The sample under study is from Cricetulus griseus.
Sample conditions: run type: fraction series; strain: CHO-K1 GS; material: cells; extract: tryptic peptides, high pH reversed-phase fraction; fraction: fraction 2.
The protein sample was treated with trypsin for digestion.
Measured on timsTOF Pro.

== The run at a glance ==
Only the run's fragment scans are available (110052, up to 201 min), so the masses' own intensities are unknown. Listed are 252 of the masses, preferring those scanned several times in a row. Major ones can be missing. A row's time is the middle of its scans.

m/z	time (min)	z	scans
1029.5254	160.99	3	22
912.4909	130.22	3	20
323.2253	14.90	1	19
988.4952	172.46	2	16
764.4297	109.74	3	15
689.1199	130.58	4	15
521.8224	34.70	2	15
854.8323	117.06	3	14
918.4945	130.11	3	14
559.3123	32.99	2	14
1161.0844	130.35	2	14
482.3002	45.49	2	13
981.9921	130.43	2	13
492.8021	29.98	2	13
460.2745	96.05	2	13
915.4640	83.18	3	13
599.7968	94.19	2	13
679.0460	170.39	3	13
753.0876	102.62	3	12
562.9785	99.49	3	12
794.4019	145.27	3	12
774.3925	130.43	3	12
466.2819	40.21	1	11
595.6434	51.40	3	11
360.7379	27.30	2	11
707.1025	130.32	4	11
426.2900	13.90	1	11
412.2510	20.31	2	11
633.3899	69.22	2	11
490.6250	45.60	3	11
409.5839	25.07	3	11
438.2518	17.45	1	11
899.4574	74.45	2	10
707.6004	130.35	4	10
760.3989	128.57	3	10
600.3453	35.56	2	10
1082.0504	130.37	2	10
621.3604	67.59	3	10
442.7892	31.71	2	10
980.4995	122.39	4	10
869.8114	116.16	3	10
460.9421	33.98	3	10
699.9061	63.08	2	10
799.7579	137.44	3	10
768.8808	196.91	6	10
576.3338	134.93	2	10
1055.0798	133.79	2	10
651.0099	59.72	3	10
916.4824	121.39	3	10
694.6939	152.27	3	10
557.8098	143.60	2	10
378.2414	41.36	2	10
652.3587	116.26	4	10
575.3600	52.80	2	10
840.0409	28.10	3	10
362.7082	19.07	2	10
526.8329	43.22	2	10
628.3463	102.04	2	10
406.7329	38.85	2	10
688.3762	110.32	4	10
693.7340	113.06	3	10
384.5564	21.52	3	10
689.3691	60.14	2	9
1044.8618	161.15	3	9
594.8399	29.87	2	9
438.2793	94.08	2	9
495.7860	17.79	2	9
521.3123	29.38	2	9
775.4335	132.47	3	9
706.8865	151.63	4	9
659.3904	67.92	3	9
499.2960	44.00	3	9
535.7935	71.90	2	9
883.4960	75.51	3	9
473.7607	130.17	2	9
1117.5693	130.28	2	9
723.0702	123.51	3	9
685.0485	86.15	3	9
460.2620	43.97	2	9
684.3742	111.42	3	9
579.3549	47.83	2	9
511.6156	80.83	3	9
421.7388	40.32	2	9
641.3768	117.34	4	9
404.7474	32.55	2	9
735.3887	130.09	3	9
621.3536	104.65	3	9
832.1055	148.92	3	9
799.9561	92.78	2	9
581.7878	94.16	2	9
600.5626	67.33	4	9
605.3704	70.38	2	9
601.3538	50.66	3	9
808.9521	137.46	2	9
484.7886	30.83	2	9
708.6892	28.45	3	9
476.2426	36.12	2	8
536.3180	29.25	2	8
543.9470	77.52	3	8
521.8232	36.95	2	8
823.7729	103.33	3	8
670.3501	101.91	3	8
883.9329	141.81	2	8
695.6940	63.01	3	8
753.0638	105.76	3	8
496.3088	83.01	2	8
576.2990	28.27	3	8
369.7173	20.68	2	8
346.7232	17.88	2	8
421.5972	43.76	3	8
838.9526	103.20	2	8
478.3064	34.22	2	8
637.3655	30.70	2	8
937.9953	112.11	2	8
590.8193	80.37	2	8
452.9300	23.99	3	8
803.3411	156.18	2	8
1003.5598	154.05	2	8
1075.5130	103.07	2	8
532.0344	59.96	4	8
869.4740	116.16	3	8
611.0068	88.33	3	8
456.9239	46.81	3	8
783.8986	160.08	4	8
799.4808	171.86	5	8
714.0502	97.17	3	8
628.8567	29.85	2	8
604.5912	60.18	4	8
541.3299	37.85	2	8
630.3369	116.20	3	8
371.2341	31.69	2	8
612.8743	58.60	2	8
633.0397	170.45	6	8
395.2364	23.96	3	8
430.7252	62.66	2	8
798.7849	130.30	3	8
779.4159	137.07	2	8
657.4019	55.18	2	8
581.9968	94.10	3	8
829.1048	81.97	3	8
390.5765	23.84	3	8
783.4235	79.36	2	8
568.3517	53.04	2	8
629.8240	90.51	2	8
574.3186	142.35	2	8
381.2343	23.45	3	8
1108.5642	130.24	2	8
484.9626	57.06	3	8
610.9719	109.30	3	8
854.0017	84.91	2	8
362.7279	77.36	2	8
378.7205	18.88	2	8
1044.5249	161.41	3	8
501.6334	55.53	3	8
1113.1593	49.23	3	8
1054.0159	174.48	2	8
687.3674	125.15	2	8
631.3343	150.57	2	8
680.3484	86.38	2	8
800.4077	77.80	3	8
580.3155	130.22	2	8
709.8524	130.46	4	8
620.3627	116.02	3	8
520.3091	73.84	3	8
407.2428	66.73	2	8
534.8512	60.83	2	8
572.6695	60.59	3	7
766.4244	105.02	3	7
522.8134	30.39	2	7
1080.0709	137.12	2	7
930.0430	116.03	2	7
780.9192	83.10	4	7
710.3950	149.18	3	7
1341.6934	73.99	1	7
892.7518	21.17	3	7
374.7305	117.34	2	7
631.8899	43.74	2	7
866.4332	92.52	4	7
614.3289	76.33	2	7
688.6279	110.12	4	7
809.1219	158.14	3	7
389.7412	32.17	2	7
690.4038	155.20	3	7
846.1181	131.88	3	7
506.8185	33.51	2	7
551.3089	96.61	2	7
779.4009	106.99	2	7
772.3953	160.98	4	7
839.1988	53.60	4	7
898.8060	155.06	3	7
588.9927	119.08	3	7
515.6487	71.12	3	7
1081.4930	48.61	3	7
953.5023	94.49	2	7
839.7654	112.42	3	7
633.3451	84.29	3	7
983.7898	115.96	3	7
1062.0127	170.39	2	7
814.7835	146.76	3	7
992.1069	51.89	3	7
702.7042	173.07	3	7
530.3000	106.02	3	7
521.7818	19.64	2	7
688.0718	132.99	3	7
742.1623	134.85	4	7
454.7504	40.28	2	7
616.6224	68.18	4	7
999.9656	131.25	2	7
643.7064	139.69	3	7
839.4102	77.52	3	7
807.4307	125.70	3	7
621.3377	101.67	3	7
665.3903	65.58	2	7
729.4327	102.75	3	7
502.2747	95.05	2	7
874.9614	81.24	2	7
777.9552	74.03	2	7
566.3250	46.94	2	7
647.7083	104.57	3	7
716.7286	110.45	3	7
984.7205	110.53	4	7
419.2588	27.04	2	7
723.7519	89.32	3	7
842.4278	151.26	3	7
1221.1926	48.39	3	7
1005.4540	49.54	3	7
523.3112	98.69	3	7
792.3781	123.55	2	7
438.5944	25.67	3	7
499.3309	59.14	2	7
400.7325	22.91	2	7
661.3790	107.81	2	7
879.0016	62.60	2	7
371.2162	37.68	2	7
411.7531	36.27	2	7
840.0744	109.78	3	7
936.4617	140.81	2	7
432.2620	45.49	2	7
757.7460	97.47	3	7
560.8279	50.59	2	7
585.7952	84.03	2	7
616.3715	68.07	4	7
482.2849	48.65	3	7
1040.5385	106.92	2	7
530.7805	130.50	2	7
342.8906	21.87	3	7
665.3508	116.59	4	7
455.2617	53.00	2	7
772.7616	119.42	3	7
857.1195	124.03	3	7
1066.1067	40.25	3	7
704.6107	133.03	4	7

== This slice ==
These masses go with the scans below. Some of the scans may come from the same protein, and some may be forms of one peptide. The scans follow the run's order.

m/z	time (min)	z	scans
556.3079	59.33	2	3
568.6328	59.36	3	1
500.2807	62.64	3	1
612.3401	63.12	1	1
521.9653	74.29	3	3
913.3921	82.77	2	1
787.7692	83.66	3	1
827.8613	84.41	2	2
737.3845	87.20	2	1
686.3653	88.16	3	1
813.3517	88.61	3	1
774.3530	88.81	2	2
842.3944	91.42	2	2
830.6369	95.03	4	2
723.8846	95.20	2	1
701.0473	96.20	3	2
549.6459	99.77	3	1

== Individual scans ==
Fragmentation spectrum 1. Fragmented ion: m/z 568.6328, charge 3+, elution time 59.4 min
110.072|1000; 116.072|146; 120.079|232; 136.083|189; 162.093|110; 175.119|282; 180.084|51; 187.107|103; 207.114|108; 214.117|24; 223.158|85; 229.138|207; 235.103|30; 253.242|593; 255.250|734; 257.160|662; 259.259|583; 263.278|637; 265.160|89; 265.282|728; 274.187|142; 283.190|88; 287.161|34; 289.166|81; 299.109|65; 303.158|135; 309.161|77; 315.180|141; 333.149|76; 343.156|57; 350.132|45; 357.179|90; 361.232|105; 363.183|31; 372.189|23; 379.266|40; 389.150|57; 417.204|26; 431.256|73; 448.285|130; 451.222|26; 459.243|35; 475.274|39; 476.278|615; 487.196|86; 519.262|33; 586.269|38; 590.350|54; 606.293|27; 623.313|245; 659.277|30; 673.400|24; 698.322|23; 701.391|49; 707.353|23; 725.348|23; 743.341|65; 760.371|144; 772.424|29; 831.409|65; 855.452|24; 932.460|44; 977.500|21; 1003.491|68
Peak identities:
ion	m/z
y1	175.12
y2	274.19
y5	623.31
y6	760.37
y7	831.41
y8	932.46
y9	1003.49
b2	476.28
b4	701.39
b5	772.42
y2-NH3	257.16
y3-NH3	372.19
y4-NH3	519.26
y5-NH3	606.29
y5-H2O^2+	303.16
y6-NH3	743.34
b6-H2O	855.45
a2	448.29
internal SFD	350.13
internal HSFD	487.20
immonium H	110.07
immonium F	120.08
Assignment: [TMTpro]-GNPQATAHSFDVR
Match probability: 99%
Source protein: Protein odr-4 homolog (Odr4, G3GWV8)

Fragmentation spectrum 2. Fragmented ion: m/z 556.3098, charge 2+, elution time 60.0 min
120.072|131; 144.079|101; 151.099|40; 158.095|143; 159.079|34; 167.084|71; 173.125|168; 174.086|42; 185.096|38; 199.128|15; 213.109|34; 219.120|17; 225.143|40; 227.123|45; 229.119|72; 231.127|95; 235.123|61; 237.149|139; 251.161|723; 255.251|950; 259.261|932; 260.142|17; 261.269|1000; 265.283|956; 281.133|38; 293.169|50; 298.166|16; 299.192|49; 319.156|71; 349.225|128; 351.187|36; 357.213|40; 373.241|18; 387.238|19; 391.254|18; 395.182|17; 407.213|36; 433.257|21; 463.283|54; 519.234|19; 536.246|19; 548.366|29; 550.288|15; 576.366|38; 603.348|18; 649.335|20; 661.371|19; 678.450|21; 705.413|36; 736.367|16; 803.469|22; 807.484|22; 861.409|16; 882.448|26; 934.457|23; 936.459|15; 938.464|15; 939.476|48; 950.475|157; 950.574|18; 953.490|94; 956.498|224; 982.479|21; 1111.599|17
Peak identities:
ion	m/z
y3	407.21
y4	536.25
y5	649.34
y6	736.37
b2	463.28
b3	576.37
b4	705.41
y1-NH3	158.10
a3	548.37
Assignment: [TMTpro]-ASIEMTR
Match probability: 90%
Source protein: Mitochondrial inner membrane protein OXA1L (Oxa1l, G3HRC8)

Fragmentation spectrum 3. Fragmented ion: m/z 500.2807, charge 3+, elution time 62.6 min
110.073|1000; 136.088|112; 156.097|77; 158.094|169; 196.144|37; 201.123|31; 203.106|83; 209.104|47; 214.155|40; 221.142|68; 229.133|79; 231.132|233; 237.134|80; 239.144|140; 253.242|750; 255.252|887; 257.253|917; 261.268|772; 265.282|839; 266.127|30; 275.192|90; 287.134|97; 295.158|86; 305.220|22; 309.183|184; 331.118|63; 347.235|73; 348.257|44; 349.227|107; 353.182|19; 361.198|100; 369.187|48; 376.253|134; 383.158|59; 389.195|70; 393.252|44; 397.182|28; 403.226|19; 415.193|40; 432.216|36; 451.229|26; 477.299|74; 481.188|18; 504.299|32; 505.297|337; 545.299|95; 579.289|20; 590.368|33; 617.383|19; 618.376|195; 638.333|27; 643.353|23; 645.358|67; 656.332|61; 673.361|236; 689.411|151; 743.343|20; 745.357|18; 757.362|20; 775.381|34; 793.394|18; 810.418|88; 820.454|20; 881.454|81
Peak identities:
ion	m/z
y3	432.22
y4	545.30
y5	673.36
y6	810.42
y7	881.45
b1	376.25
b2	505.30
b3	618.38
b4	689.41
y1-NH3	158.09
y2-NH3	287.13
y3-NH3	415.19
y5-NH3	656.33
y6-NH3	793.39
a1	348.26
a2	477.30
internal EIAH	451.23
immonium H	110.07
Assignment: [TMTpro]-AEIAHQLQER
Match probability: 99%
Source protein: Mitochondrial inner membrane protein OXA1L (Oxa1l, G3HRC8)

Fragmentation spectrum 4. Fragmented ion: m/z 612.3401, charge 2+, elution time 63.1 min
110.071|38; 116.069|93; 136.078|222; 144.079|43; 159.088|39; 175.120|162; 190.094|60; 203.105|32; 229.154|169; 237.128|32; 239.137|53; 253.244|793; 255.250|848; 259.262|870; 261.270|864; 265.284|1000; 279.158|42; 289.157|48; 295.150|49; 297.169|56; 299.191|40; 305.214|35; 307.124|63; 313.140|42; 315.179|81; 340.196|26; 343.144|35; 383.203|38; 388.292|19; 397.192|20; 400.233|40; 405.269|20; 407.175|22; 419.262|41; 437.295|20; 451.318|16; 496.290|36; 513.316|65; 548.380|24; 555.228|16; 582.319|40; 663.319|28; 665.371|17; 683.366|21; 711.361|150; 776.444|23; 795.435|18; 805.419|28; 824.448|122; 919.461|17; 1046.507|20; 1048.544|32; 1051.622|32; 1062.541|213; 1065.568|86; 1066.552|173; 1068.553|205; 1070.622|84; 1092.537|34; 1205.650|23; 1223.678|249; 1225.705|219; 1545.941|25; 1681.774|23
Peak identities:
ion	m/z
y1	175.12
y3	400.23
y4	513.32
y6	805.42
b1	419.26
b2	582.32
b3	711.36
b4	824.45
y3-NH3	383.20
y4-NH3	496.29
a3	683.37
precursor	1223.68
immonium Y	136.08
whole tag	305.21
Assignment: [TMTpro]-NYELPQR
Match probability: 90%
Source protein: Protein odr-4 homolog (Odr4, G3GWV8)

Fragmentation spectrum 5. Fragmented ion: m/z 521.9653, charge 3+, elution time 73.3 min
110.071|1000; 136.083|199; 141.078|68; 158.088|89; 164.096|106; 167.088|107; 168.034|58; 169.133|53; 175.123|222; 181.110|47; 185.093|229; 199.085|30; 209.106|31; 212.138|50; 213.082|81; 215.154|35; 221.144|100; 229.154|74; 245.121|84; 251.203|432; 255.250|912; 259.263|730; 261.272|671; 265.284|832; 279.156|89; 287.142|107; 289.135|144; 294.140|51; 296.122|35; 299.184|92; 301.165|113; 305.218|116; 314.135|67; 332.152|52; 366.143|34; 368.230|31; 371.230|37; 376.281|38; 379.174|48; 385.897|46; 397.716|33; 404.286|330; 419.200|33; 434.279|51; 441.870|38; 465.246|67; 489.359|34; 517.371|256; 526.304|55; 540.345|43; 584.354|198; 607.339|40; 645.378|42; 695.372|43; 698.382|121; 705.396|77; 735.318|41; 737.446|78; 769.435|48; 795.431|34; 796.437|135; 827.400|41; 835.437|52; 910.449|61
Peak identities:
ion	m/z
y6	698.38
y7	795.43
y8	910.45
b1	404.29
b2	517.37
a1	376.28
immonium H	110.07
Assignment: [TMTpro]-VIHDPDTLPPR
Match probability: 95%
Source protein: Mitochondrial inner membrane protein OXA1L (Oxa1l, G3HRC8)

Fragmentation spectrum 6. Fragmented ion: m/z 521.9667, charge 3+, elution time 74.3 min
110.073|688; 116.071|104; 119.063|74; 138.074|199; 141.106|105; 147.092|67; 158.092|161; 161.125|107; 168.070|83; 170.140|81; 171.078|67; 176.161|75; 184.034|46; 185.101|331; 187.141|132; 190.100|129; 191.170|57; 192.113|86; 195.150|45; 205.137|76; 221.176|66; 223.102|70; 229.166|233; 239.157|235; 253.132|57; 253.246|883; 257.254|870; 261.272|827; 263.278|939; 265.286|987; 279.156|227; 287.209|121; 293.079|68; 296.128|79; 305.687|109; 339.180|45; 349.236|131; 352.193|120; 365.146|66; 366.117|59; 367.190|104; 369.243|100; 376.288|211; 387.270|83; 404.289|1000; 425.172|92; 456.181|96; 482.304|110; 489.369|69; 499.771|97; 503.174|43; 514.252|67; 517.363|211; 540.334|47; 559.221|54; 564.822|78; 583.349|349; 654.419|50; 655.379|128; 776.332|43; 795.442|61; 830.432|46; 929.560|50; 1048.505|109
Peak identities:
ion	m/z
y4	482.30
y5	583.35
y7	795.44
b2	517.36
b3	654.42
y1-NH3	158.09
y3-NH3	352.19
a1	376.29
a2	489.37
immonium H	110.07
Assignment: [TMTpro]-VIHDPDTLPPR
Match probability: 98%
Source protein: Mitochondrial inner membrane protein OXA1L (Oxa1l, G3HRC8)

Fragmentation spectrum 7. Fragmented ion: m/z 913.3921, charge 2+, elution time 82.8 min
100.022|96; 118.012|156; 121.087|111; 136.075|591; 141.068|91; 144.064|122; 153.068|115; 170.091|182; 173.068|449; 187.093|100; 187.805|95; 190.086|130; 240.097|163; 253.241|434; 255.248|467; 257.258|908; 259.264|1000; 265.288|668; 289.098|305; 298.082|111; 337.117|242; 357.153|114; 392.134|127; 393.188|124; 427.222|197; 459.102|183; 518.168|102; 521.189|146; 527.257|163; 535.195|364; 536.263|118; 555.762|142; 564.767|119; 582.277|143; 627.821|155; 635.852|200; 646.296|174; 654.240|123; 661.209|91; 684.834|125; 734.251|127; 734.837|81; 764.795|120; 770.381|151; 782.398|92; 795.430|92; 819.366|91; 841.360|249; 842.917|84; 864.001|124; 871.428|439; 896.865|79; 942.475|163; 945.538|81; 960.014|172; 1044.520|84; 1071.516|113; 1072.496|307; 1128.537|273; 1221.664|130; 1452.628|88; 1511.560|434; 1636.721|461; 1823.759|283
Peak identities:
ion	m/z
y2	190.09
y5	535.20
b4	770.38
b5	871.43
b6	942.48
b7	1071.52
b8	1128.54
b12	1636.72
y4-H2O	357.15
y5-NH3	518.17
immonium Y	136.08
Assignment: [TMTpro]-GFTC[Carbamidomethyl]TAEGYC[Carbamidomethyl]QGGN
Match probability: 99%
Source protein: Progranulin (Grn, A0A8C2QF35)

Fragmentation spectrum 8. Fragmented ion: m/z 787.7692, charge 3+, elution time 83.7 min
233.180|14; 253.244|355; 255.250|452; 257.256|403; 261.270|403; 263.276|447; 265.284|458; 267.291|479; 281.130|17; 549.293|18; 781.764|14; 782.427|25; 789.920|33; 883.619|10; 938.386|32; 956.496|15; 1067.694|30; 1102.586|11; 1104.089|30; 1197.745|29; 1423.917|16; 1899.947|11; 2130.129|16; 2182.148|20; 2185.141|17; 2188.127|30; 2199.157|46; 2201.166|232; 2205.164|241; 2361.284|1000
Peak identities:
ion	m/z
y2	883.62
y5	1197.75
y7	1423.92
b5	938.39
precursor-H2O^3+	781.76
precursor	2361.28
Assignment: [TMTpro]-DENC[Carbamidomethyl]DLLEGQK[TMTpro]K[TMTpro]
Match probability: 90%
Source protein: Protein odr-4 homolog (Odr4, G3GWV8)

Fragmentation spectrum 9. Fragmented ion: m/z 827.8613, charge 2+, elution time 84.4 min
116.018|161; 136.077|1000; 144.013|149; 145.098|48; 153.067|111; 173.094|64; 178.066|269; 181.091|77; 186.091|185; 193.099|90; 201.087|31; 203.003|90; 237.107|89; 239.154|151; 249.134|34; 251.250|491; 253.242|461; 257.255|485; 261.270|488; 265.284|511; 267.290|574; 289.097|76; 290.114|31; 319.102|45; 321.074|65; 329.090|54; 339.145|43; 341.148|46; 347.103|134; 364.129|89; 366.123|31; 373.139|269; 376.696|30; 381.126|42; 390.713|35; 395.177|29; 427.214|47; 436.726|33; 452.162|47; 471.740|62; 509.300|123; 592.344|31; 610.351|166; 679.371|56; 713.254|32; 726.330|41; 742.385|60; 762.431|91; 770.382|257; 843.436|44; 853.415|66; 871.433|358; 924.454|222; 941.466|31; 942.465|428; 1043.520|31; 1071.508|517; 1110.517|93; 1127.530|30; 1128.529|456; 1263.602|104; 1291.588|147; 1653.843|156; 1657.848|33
Compared with scan 7, the neutral mass is about 171.06 Da lighter. Shared peaks include that scan's b4, b5, b6, b7 and b8. Shifted by that mass: that scan's y5 to 364.13 (y3 here).
Peak identities:
ion	m/z
y3	364.13
y6	713.25
b2	509.30
b3	610.35
b4	770.38
b5	871.43
b6	942.47
b7	1071.51
b8	1128.53
b9	1291.59
y3-NH3	347.10
b3-H2O	592.34
b5-H2O	853.42
b6-H2O	924.45
b8-H2O	1110.52
a4	742.39
a5	843.44
a7	1043.52
a9	1263.60
internal YC[Carbamidomethyl]Q	452.16
immonium Y	136.08
Assignment: [TMTpro]-GFTC[Carbamidomethyl]TAEGYC[Carbamidomethyl]QG
Match probability: 99%
Source protein: Progranulin (Grn, A0A8C2QF35)

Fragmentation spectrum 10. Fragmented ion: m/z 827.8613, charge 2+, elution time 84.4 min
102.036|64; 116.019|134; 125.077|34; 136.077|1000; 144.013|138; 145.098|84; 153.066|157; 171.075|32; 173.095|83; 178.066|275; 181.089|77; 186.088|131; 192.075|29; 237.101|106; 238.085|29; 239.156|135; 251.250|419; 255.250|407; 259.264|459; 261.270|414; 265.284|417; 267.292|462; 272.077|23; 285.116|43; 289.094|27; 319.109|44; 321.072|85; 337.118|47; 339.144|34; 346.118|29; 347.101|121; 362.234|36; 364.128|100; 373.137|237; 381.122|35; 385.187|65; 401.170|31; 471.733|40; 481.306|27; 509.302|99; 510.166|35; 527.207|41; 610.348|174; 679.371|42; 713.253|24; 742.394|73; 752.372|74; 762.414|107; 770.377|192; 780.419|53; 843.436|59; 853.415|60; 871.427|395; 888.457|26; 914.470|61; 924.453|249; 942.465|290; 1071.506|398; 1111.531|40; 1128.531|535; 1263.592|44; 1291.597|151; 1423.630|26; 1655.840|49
The same precursor as scan 9 and at about the same time. Recurring here: scan 9's b4, b5, b6, b7, b8, b9, y3 and y6.
Peak identities:
ion	m/z
y3	364.13
y6	713.25
b1	362.23
b2	509.30
b3	610.35
b4	770.38
b5	871.43
b6	942.47
b7	1071.51
b8	1128.53
b9	1291.60
y2-H2O	186.09
y3-H2O	346.12
y3-NH3	347.10
y4-NH3	510.17
b4-H2O	752.37
b5-H2O	853.42
b6-H2O	924.45
a2	481.31
a5	843.44
a6	914.47
a9	1263.59
internal C[Carbamidomethyl]Q	289.09
internal GYC[Carbamidomethyl]	381.12
immonium Y	136.08
Assignment: [TMTpro]-GFTC[Carbamidomethyl]TAEGYC[Carbamidomethyl]QG
Match probability: 99%
Source protein: Progranulin (Grn, A0A8C2QF35)

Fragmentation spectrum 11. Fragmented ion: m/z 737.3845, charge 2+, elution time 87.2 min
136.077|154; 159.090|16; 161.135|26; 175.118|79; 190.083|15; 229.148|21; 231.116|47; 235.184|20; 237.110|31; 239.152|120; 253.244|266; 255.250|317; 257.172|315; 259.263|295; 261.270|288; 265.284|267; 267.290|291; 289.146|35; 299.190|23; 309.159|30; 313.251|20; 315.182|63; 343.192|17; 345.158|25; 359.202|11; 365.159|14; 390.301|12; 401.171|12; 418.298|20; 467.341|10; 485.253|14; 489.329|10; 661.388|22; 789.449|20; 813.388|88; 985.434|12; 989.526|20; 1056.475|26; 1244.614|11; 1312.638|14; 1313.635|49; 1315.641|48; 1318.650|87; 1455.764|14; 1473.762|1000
Peak identities:
ion	m/z
y1	175.12
y3	485.25
y6	813.39
y8	985.43
y9	1056.48
b1	418.30
b2	489.33
b4	661.39
b5	789.45
b7	989.53
a1	390.30
precursor	1473.76
immonium Y	136.08
Assignment: [TMTpro]-LAGDQAEFYR
Match probability: 90%
Source protein: Mitochondrial inner membrane protein OXA1L (Oxa1l, G3HRC8)

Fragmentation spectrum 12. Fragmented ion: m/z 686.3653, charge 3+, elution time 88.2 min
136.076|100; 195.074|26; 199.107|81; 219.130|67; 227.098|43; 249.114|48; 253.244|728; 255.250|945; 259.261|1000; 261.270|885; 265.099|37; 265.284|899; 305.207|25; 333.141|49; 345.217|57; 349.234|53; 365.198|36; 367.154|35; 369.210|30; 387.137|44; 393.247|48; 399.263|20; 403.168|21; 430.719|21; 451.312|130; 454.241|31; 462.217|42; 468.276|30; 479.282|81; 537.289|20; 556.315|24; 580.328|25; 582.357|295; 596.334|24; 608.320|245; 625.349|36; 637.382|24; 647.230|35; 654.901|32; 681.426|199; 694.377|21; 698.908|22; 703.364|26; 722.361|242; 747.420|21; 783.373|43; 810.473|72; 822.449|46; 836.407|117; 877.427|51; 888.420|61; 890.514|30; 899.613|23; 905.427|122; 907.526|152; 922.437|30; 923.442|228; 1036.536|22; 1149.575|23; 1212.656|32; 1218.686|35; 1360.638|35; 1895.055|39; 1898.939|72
Peak identities:
ion	m/z
y1	451.31
y2	582.36
y3	681.43
y4	810.47
y5	907.53
b2	479.28
b3	608.32
b4	722.36
b5	836.41
b6	923.44
b7	1036.54
y5-NH3	890.51
b6-H2O	905.43
a3	580.33
Assignment: [TMTpro]-SSENNSLNPEVMK[TMTpro]
Match probability: 99%
Source protein: Chromodomain Y-like protein (Cdyl, A0A8C2LHD5)

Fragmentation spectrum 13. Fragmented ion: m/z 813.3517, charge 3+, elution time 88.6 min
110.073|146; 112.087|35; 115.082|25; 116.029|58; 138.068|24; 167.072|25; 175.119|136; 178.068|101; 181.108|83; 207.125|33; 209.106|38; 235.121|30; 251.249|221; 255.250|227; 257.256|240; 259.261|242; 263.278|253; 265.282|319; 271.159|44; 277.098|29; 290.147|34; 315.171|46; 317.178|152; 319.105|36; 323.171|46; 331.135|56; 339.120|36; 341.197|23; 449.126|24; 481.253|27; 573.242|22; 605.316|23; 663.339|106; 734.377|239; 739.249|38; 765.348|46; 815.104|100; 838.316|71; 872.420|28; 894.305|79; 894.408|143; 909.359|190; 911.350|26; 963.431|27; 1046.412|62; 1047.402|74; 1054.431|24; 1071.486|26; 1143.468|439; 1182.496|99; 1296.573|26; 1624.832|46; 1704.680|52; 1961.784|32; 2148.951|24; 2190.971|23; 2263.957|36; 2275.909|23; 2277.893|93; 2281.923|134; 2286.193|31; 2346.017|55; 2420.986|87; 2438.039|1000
Peak identities:
ion	m/z
y1	175.12
y2	290.15
y5	739.25
y6	838.32
y7	909.36
y8	1046.41
y9	1143.47
y13	1704.68
y15	1961.78
b3	663.34
b4	734.38
b5	894.41
b6	1054.43
b7	1182.50
b10^2+	765.35
b16	2263.96
precursor	2438.04
internal C[Carbamidomethyl]C[Carbamidomethyl]Q	449.13
immonium H	110.07
immonium R-NH3	112.09
Assignment: [TMTpro]-GDWAC[Carbamidomethyl]C[Carbamidomethyl]QLPHAVC[Carbamidomethyl]C[Carbamidomethyl]EDR
Match probability: 99%
Source protein: Progranulin (Grn, A0A8C2QF35)

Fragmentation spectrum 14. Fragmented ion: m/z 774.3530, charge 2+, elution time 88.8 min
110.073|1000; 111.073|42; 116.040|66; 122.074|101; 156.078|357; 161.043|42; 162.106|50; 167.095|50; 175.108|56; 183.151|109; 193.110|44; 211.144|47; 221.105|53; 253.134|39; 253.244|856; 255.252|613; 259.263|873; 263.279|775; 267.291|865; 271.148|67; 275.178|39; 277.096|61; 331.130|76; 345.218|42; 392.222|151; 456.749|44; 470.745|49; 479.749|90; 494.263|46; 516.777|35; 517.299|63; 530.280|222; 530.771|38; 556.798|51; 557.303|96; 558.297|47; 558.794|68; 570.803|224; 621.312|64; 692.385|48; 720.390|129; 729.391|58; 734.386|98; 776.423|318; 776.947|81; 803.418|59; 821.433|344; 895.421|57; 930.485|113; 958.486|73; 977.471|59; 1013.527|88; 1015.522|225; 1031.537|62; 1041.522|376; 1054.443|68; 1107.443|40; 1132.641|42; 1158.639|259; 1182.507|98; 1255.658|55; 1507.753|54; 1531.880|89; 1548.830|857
Peak identities:
ion	m/z
y1	156.08
y2	253.13
b4	734.39
b6	1054.44
b7	1182.51
immonium H	110.07
Assignment: [TMTpro]-GDWAC[Carbamidomethyl]C[Carbamidomethyl]QLPH
Match probability: 35%
Source protein: Progranulin (Grn, A0A8C2QF35), if the peptide is right

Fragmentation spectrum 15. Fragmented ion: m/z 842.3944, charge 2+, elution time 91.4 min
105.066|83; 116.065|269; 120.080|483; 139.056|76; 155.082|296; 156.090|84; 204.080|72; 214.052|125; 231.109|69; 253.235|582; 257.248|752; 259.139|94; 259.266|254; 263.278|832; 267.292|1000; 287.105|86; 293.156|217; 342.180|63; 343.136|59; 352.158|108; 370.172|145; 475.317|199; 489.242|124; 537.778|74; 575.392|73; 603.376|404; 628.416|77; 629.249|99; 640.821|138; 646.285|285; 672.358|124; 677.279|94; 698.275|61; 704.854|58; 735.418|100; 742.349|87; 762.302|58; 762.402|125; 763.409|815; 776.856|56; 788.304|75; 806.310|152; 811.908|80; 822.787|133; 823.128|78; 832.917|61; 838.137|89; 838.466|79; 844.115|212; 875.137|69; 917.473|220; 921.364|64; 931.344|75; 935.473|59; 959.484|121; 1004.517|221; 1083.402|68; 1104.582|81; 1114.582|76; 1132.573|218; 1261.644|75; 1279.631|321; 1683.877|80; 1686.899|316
Peak identities:
ion	m/z
y8	921.36
b2	475.32
b3	603.38
b4	763.41
b6	917.47
b7	1004.52
b8	1132.57
b9	1279.63
y7-H2O	806.31
b8-H2O	1114.58
b9-H2O	1261.64
a3	575.39
internal PGSQ	370.17
immonium F	120.08
Assignment: [TMTpro]-AVQC[Carbamidomethyl]PGSQFEC[Carbamidomethyl]P
Match probability: 99%
Source protein: Progranulin (Grn, A0A8C2QF35)

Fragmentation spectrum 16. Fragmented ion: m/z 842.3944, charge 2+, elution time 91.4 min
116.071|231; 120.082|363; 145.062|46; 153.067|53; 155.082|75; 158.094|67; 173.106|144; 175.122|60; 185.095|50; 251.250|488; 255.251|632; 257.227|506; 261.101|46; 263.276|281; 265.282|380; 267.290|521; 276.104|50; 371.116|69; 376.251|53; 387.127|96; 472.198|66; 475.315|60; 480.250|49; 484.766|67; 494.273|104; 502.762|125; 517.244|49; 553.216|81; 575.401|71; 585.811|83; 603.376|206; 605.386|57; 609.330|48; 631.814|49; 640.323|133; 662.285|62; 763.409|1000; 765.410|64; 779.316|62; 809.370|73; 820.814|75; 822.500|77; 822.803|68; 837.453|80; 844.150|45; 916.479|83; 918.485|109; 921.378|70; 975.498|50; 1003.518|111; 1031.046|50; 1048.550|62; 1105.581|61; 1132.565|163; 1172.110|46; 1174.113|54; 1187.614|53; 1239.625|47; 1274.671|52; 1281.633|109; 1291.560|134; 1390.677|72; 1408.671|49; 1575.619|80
The same precursor as scan 15 and at about the same time. Shared peaks include that scan's b2, b3, b4, b8 and y8.
Peak identities:
ion	m/z
y1	116.07
y2	276.10
y8	921.38
b1	376.25
b2	475.32
b3	603.38
b4	763.41
b8	1132.57
b10	1408.67
y3-H2O	387.13
b10-H2O	1390.68
immonium F	120.08
Assignment: [TMTpro]-AVQC[Carbamidomethyl]PGSQFEC[Carbamidomethyl]P
Match probability: 99%
Source protein: Progranulin (Grn, A0A8C2QF35)

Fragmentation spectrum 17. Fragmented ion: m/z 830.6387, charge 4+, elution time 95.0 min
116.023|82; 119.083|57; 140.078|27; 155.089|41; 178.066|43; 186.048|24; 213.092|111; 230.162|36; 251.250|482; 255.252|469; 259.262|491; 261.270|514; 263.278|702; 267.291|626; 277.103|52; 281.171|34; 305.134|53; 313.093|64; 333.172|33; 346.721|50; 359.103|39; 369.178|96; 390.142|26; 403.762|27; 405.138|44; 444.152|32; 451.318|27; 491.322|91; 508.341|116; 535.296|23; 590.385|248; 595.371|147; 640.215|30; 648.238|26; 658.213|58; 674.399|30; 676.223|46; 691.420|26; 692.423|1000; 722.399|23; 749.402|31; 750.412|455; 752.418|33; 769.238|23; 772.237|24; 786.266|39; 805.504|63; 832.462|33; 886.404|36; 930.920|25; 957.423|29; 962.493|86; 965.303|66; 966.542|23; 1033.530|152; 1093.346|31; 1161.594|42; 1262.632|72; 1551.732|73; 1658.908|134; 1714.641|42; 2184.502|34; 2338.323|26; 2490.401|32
Peak identities:
ion	m/z
y1	451.32
y2	508.34
y3	595.37
y4	692.42
y4^2+	346.72
y5	805.50
b2	491.32
b3	590.39
b4	750.41
b6	962.49
b7	1033.53
b8	1161.59
b9	1262.63
internal TQC[Carbamidomethyl]	390.14
internal C[Carbamidomethyl]PDA	444.15
internal PDDSTC[Carbamidomethyl]	676.22
Assignment: [TMTpro]-SVVC[Carbamidomethyl]PDAQTQC[Carbamidomethyl]PDDSTC[Carbamidomethyl]C[Carbamidomethyl]ELPSGK[TMTpro]
Match probability: 99%
Source protein: Progranulin (Grn, A0A8C2QF35)

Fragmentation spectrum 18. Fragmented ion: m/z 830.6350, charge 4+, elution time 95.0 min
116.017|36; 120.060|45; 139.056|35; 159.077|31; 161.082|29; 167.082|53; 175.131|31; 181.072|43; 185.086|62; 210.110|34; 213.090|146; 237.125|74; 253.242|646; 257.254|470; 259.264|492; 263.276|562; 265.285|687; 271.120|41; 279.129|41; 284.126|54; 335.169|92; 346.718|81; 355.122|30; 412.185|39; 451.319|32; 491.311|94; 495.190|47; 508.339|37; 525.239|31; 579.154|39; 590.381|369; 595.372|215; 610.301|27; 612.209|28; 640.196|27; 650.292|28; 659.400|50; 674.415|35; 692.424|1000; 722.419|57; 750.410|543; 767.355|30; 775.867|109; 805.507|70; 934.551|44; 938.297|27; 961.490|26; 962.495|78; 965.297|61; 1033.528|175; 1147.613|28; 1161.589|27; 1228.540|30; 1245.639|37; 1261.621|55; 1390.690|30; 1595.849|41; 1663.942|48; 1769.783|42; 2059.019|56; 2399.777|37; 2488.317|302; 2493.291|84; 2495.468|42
The same precursor as scan 17 and at about the same time. The peaks in common include that scan's b7, b8, y1, y2, y3, y4, y4^2+ and y5.
Peak identities:
ion	m/z
y1	451.32
y2	508.34
y3	595.37
y4	692.42
y4^2+	346.72
y5	805.51
y6	934.55
y13	1769.78
b2	491.31
b3	590.38
b4	750.41
b6	962.50
b7	1033.53
b8	1161.59
b10	1390.69
y4-H2O	674.42
a4	722.42
Assignment: [TMTpro]-SVVC[Carbamidomethyl]PDAQTQC[Carbamidomethyl]PDDSTC[Carbamidomethyl]C[Carbamidomethyl]ELPSGK[TMTpro]
Match probability: 99%
Source protein: Progranulin (Grn, A0A8C2QF35)

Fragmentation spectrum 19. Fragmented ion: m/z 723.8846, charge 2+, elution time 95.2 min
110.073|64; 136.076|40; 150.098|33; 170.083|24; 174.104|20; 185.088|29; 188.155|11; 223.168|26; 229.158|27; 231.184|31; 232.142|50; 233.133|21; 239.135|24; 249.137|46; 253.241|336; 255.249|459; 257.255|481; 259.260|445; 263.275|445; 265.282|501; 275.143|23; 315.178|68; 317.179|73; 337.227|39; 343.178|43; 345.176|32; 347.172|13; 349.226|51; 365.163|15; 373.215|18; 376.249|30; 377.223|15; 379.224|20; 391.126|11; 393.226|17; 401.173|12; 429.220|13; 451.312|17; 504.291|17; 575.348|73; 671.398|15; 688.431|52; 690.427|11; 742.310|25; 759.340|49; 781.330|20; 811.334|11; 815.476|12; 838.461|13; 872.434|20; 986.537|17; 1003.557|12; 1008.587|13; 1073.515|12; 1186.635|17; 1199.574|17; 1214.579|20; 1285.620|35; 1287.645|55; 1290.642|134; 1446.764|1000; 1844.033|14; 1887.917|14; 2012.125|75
Peak identities:
ion	m/z
y2	232.14
y3	347.17
y6	759.34
y7	872.43
b1	376.25
b3	575.35
b4	688.43
y6-NH3	742.31
b4-NH3	671.40
precursor	1446.76
Assignment: [TMTpro]-AAQLPWEDGR
Match probability: 90%
Source protein: Beta-1,4-galactosyltransferase (B4galt7, A0A9J7FQA1)

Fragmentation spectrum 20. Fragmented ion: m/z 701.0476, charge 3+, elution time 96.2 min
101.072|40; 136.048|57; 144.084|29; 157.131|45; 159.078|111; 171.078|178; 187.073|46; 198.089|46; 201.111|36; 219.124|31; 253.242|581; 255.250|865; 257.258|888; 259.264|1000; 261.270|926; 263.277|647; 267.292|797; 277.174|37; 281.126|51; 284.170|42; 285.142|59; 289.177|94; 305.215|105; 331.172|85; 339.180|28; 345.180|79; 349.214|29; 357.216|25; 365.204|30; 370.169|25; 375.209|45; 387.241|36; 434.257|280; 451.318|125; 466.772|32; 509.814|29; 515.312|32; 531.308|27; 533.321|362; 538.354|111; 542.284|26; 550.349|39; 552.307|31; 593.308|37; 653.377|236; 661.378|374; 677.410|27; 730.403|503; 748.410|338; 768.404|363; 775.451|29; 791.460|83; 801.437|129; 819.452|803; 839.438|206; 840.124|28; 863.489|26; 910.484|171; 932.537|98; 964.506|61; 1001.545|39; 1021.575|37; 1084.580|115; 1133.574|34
Peak identities:
ion	m/z
y1	451.32
y2	538.35
y3	653.38
y4	768.40
y5	839.44
y6	910.48
b1	434.26
b2	533.32
b3	661.38
b4	748.41
b5	819.45
b6	932.54
y7-NH3	964.51
b2-H2O	515.31
b4-H2O	730.40
b5-H2O	801.44
b7-H2O	1001.55
a5	791.46
immonium Q	101.07
whole tag	305.22
Assignment: [TMTpro]-EVQSALSTAAADDSK[TMTpro]
Match probability: 99%
Source protein: Chromodomain Y-like protein (Cdyl, A0A8C2LHD5)

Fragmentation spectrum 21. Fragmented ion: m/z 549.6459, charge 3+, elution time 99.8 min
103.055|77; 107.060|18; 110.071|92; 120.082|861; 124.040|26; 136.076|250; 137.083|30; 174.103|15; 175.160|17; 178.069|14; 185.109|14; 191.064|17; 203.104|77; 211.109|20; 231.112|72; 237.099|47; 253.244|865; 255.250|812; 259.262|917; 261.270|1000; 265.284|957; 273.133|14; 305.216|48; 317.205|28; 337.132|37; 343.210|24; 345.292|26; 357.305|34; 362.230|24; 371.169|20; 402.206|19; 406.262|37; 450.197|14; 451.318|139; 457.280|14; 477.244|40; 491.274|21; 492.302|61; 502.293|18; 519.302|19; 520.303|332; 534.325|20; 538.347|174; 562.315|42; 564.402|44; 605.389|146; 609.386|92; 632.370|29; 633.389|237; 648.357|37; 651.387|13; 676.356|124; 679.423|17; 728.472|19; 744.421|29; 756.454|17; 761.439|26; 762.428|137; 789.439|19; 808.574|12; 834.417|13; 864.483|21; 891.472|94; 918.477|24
Peak identities:
ion	m/z
y1	451.32
y2	538.35
y3	609.39
y4	756.45
b1	406.26
b2	520.30
b3	633.39
b4	762.43
b5	891.47
b2-H2O	502.29
b4-H2O	744.42
a3	605.39
immonium F	120.08
Assignment: [TMTpro]-TNLEEFASK[TMTpro]
Match probability: 99%
Source protein: Vacuolar-sorting protein SNF8 (Snf8, G3HJN4)
Probable co-eluting peptide: [TMTpro]-EGANLEYLK[TMTpro], charge 3, m/z 548.98; its peaks: b2 491.27, b3 562.32, y2 564.40, b4 676.36, b5 789.44, b6 918.48

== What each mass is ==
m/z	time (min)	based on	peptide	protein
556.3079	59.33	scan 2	[TMTpro]-ASIEMTR	Oxa1l
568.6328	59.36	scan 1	[TMTpro]-GNPQATAHSFDVR	Odr4
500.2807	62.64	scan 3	[TMTpro]-AEIAHQLQER	Oxa1l
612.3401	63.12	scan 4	[TMTpro]-NYELPQR	Odr4
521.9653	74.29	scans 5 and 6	[TMTpro]-VIHDPDTLPPR	Oxa1l
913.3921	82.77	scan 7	[TMTpro]-GFTC[Carbamidomethyl]TAEGYC[Carbamidomethyl]QGGN	Grn
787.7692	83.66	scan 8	[TMTpro]-DENC[Carbamidomethyl]DLLEGQK[TMTpro]K[TMTpro]	Odr4
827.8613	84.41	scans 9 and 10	[TMTpro]-GFTC[Carbamidomethyl]TAEGYC[Carbamidomethyl]QG	Grn
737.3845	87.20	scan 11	[TMTpro]-LAGDQAEFYR	Oxa1l
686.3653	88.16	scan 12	[TMTpro]-SSENNSLNPEVMK[TMTpro]	Cdyl
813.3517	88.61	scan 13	[TMTpro]-GDWAC[Carbamidomethyl]C[Carbamidomethyl]QLPHAVC[Carbamidomethyl]C[Carbamidomethyl]EDR	Grn
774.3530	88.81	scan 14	[TMTpro]-GDWAC[Carbamidomethyl]C[Carbamidomethyl]QLPH (only a guess)	Grn, if the peptide is right
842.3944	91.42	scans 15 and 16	[TMTpro]-AVQC[Carbamidomethyl]PGSQFEC[Carbamidomethyl]P	Grn
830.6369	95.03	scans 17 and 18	[TMTpro]-SVVC[Carbamidomethyl]PDAQTQC[Carbamidomethyl]PDDSTC[Carbamidomethyl]C[Carbamidomethyl]ELPSGK[TMTpro]	Grn
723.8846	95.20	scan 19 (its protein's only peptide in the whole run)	[TMTpro]-AAQLPWEDGR	B4galt7 (rests on one peptide)
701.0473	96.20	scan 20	[TMTpro]-EVQSALSTAAADDSK[TMTpro]	Cdyl
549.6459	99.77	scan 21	[TMTpro]-TNLEEFASK[TMTpro]	Snf8

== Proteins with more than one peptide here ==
- Scans 1, 4 and 8: 3 peptides of Protein odr-4 homolog (Odr4, G3GWV8). These scans cover residues 228-239, 242-254 and 333-339 of its 448 residues.
- Scans 2, 3, 5, 6 and 11: 4 peptides of Mitochondrial inner membrane protein OXA1L (Oxa1l, G3HRC8). These scans cover residues 184-200, 344-354 and 368-377 of its 433 residues.
- Scans 7, 9, 10, 13, 15, 16, 17 and 18: 5 peptides of Progranulin (Grn, A0A8C2QF35). These scans cover residues 135-146, 217-240, 421-434 and 476-492 of its 605 residues. Scan 14 may belong here too.
- Scans 12 and 20: 2 peptides of Chromodomain Y-like protein (Cdyl, A0A8C2LHD5). These scans cover residues 341-368 of its 578 residues.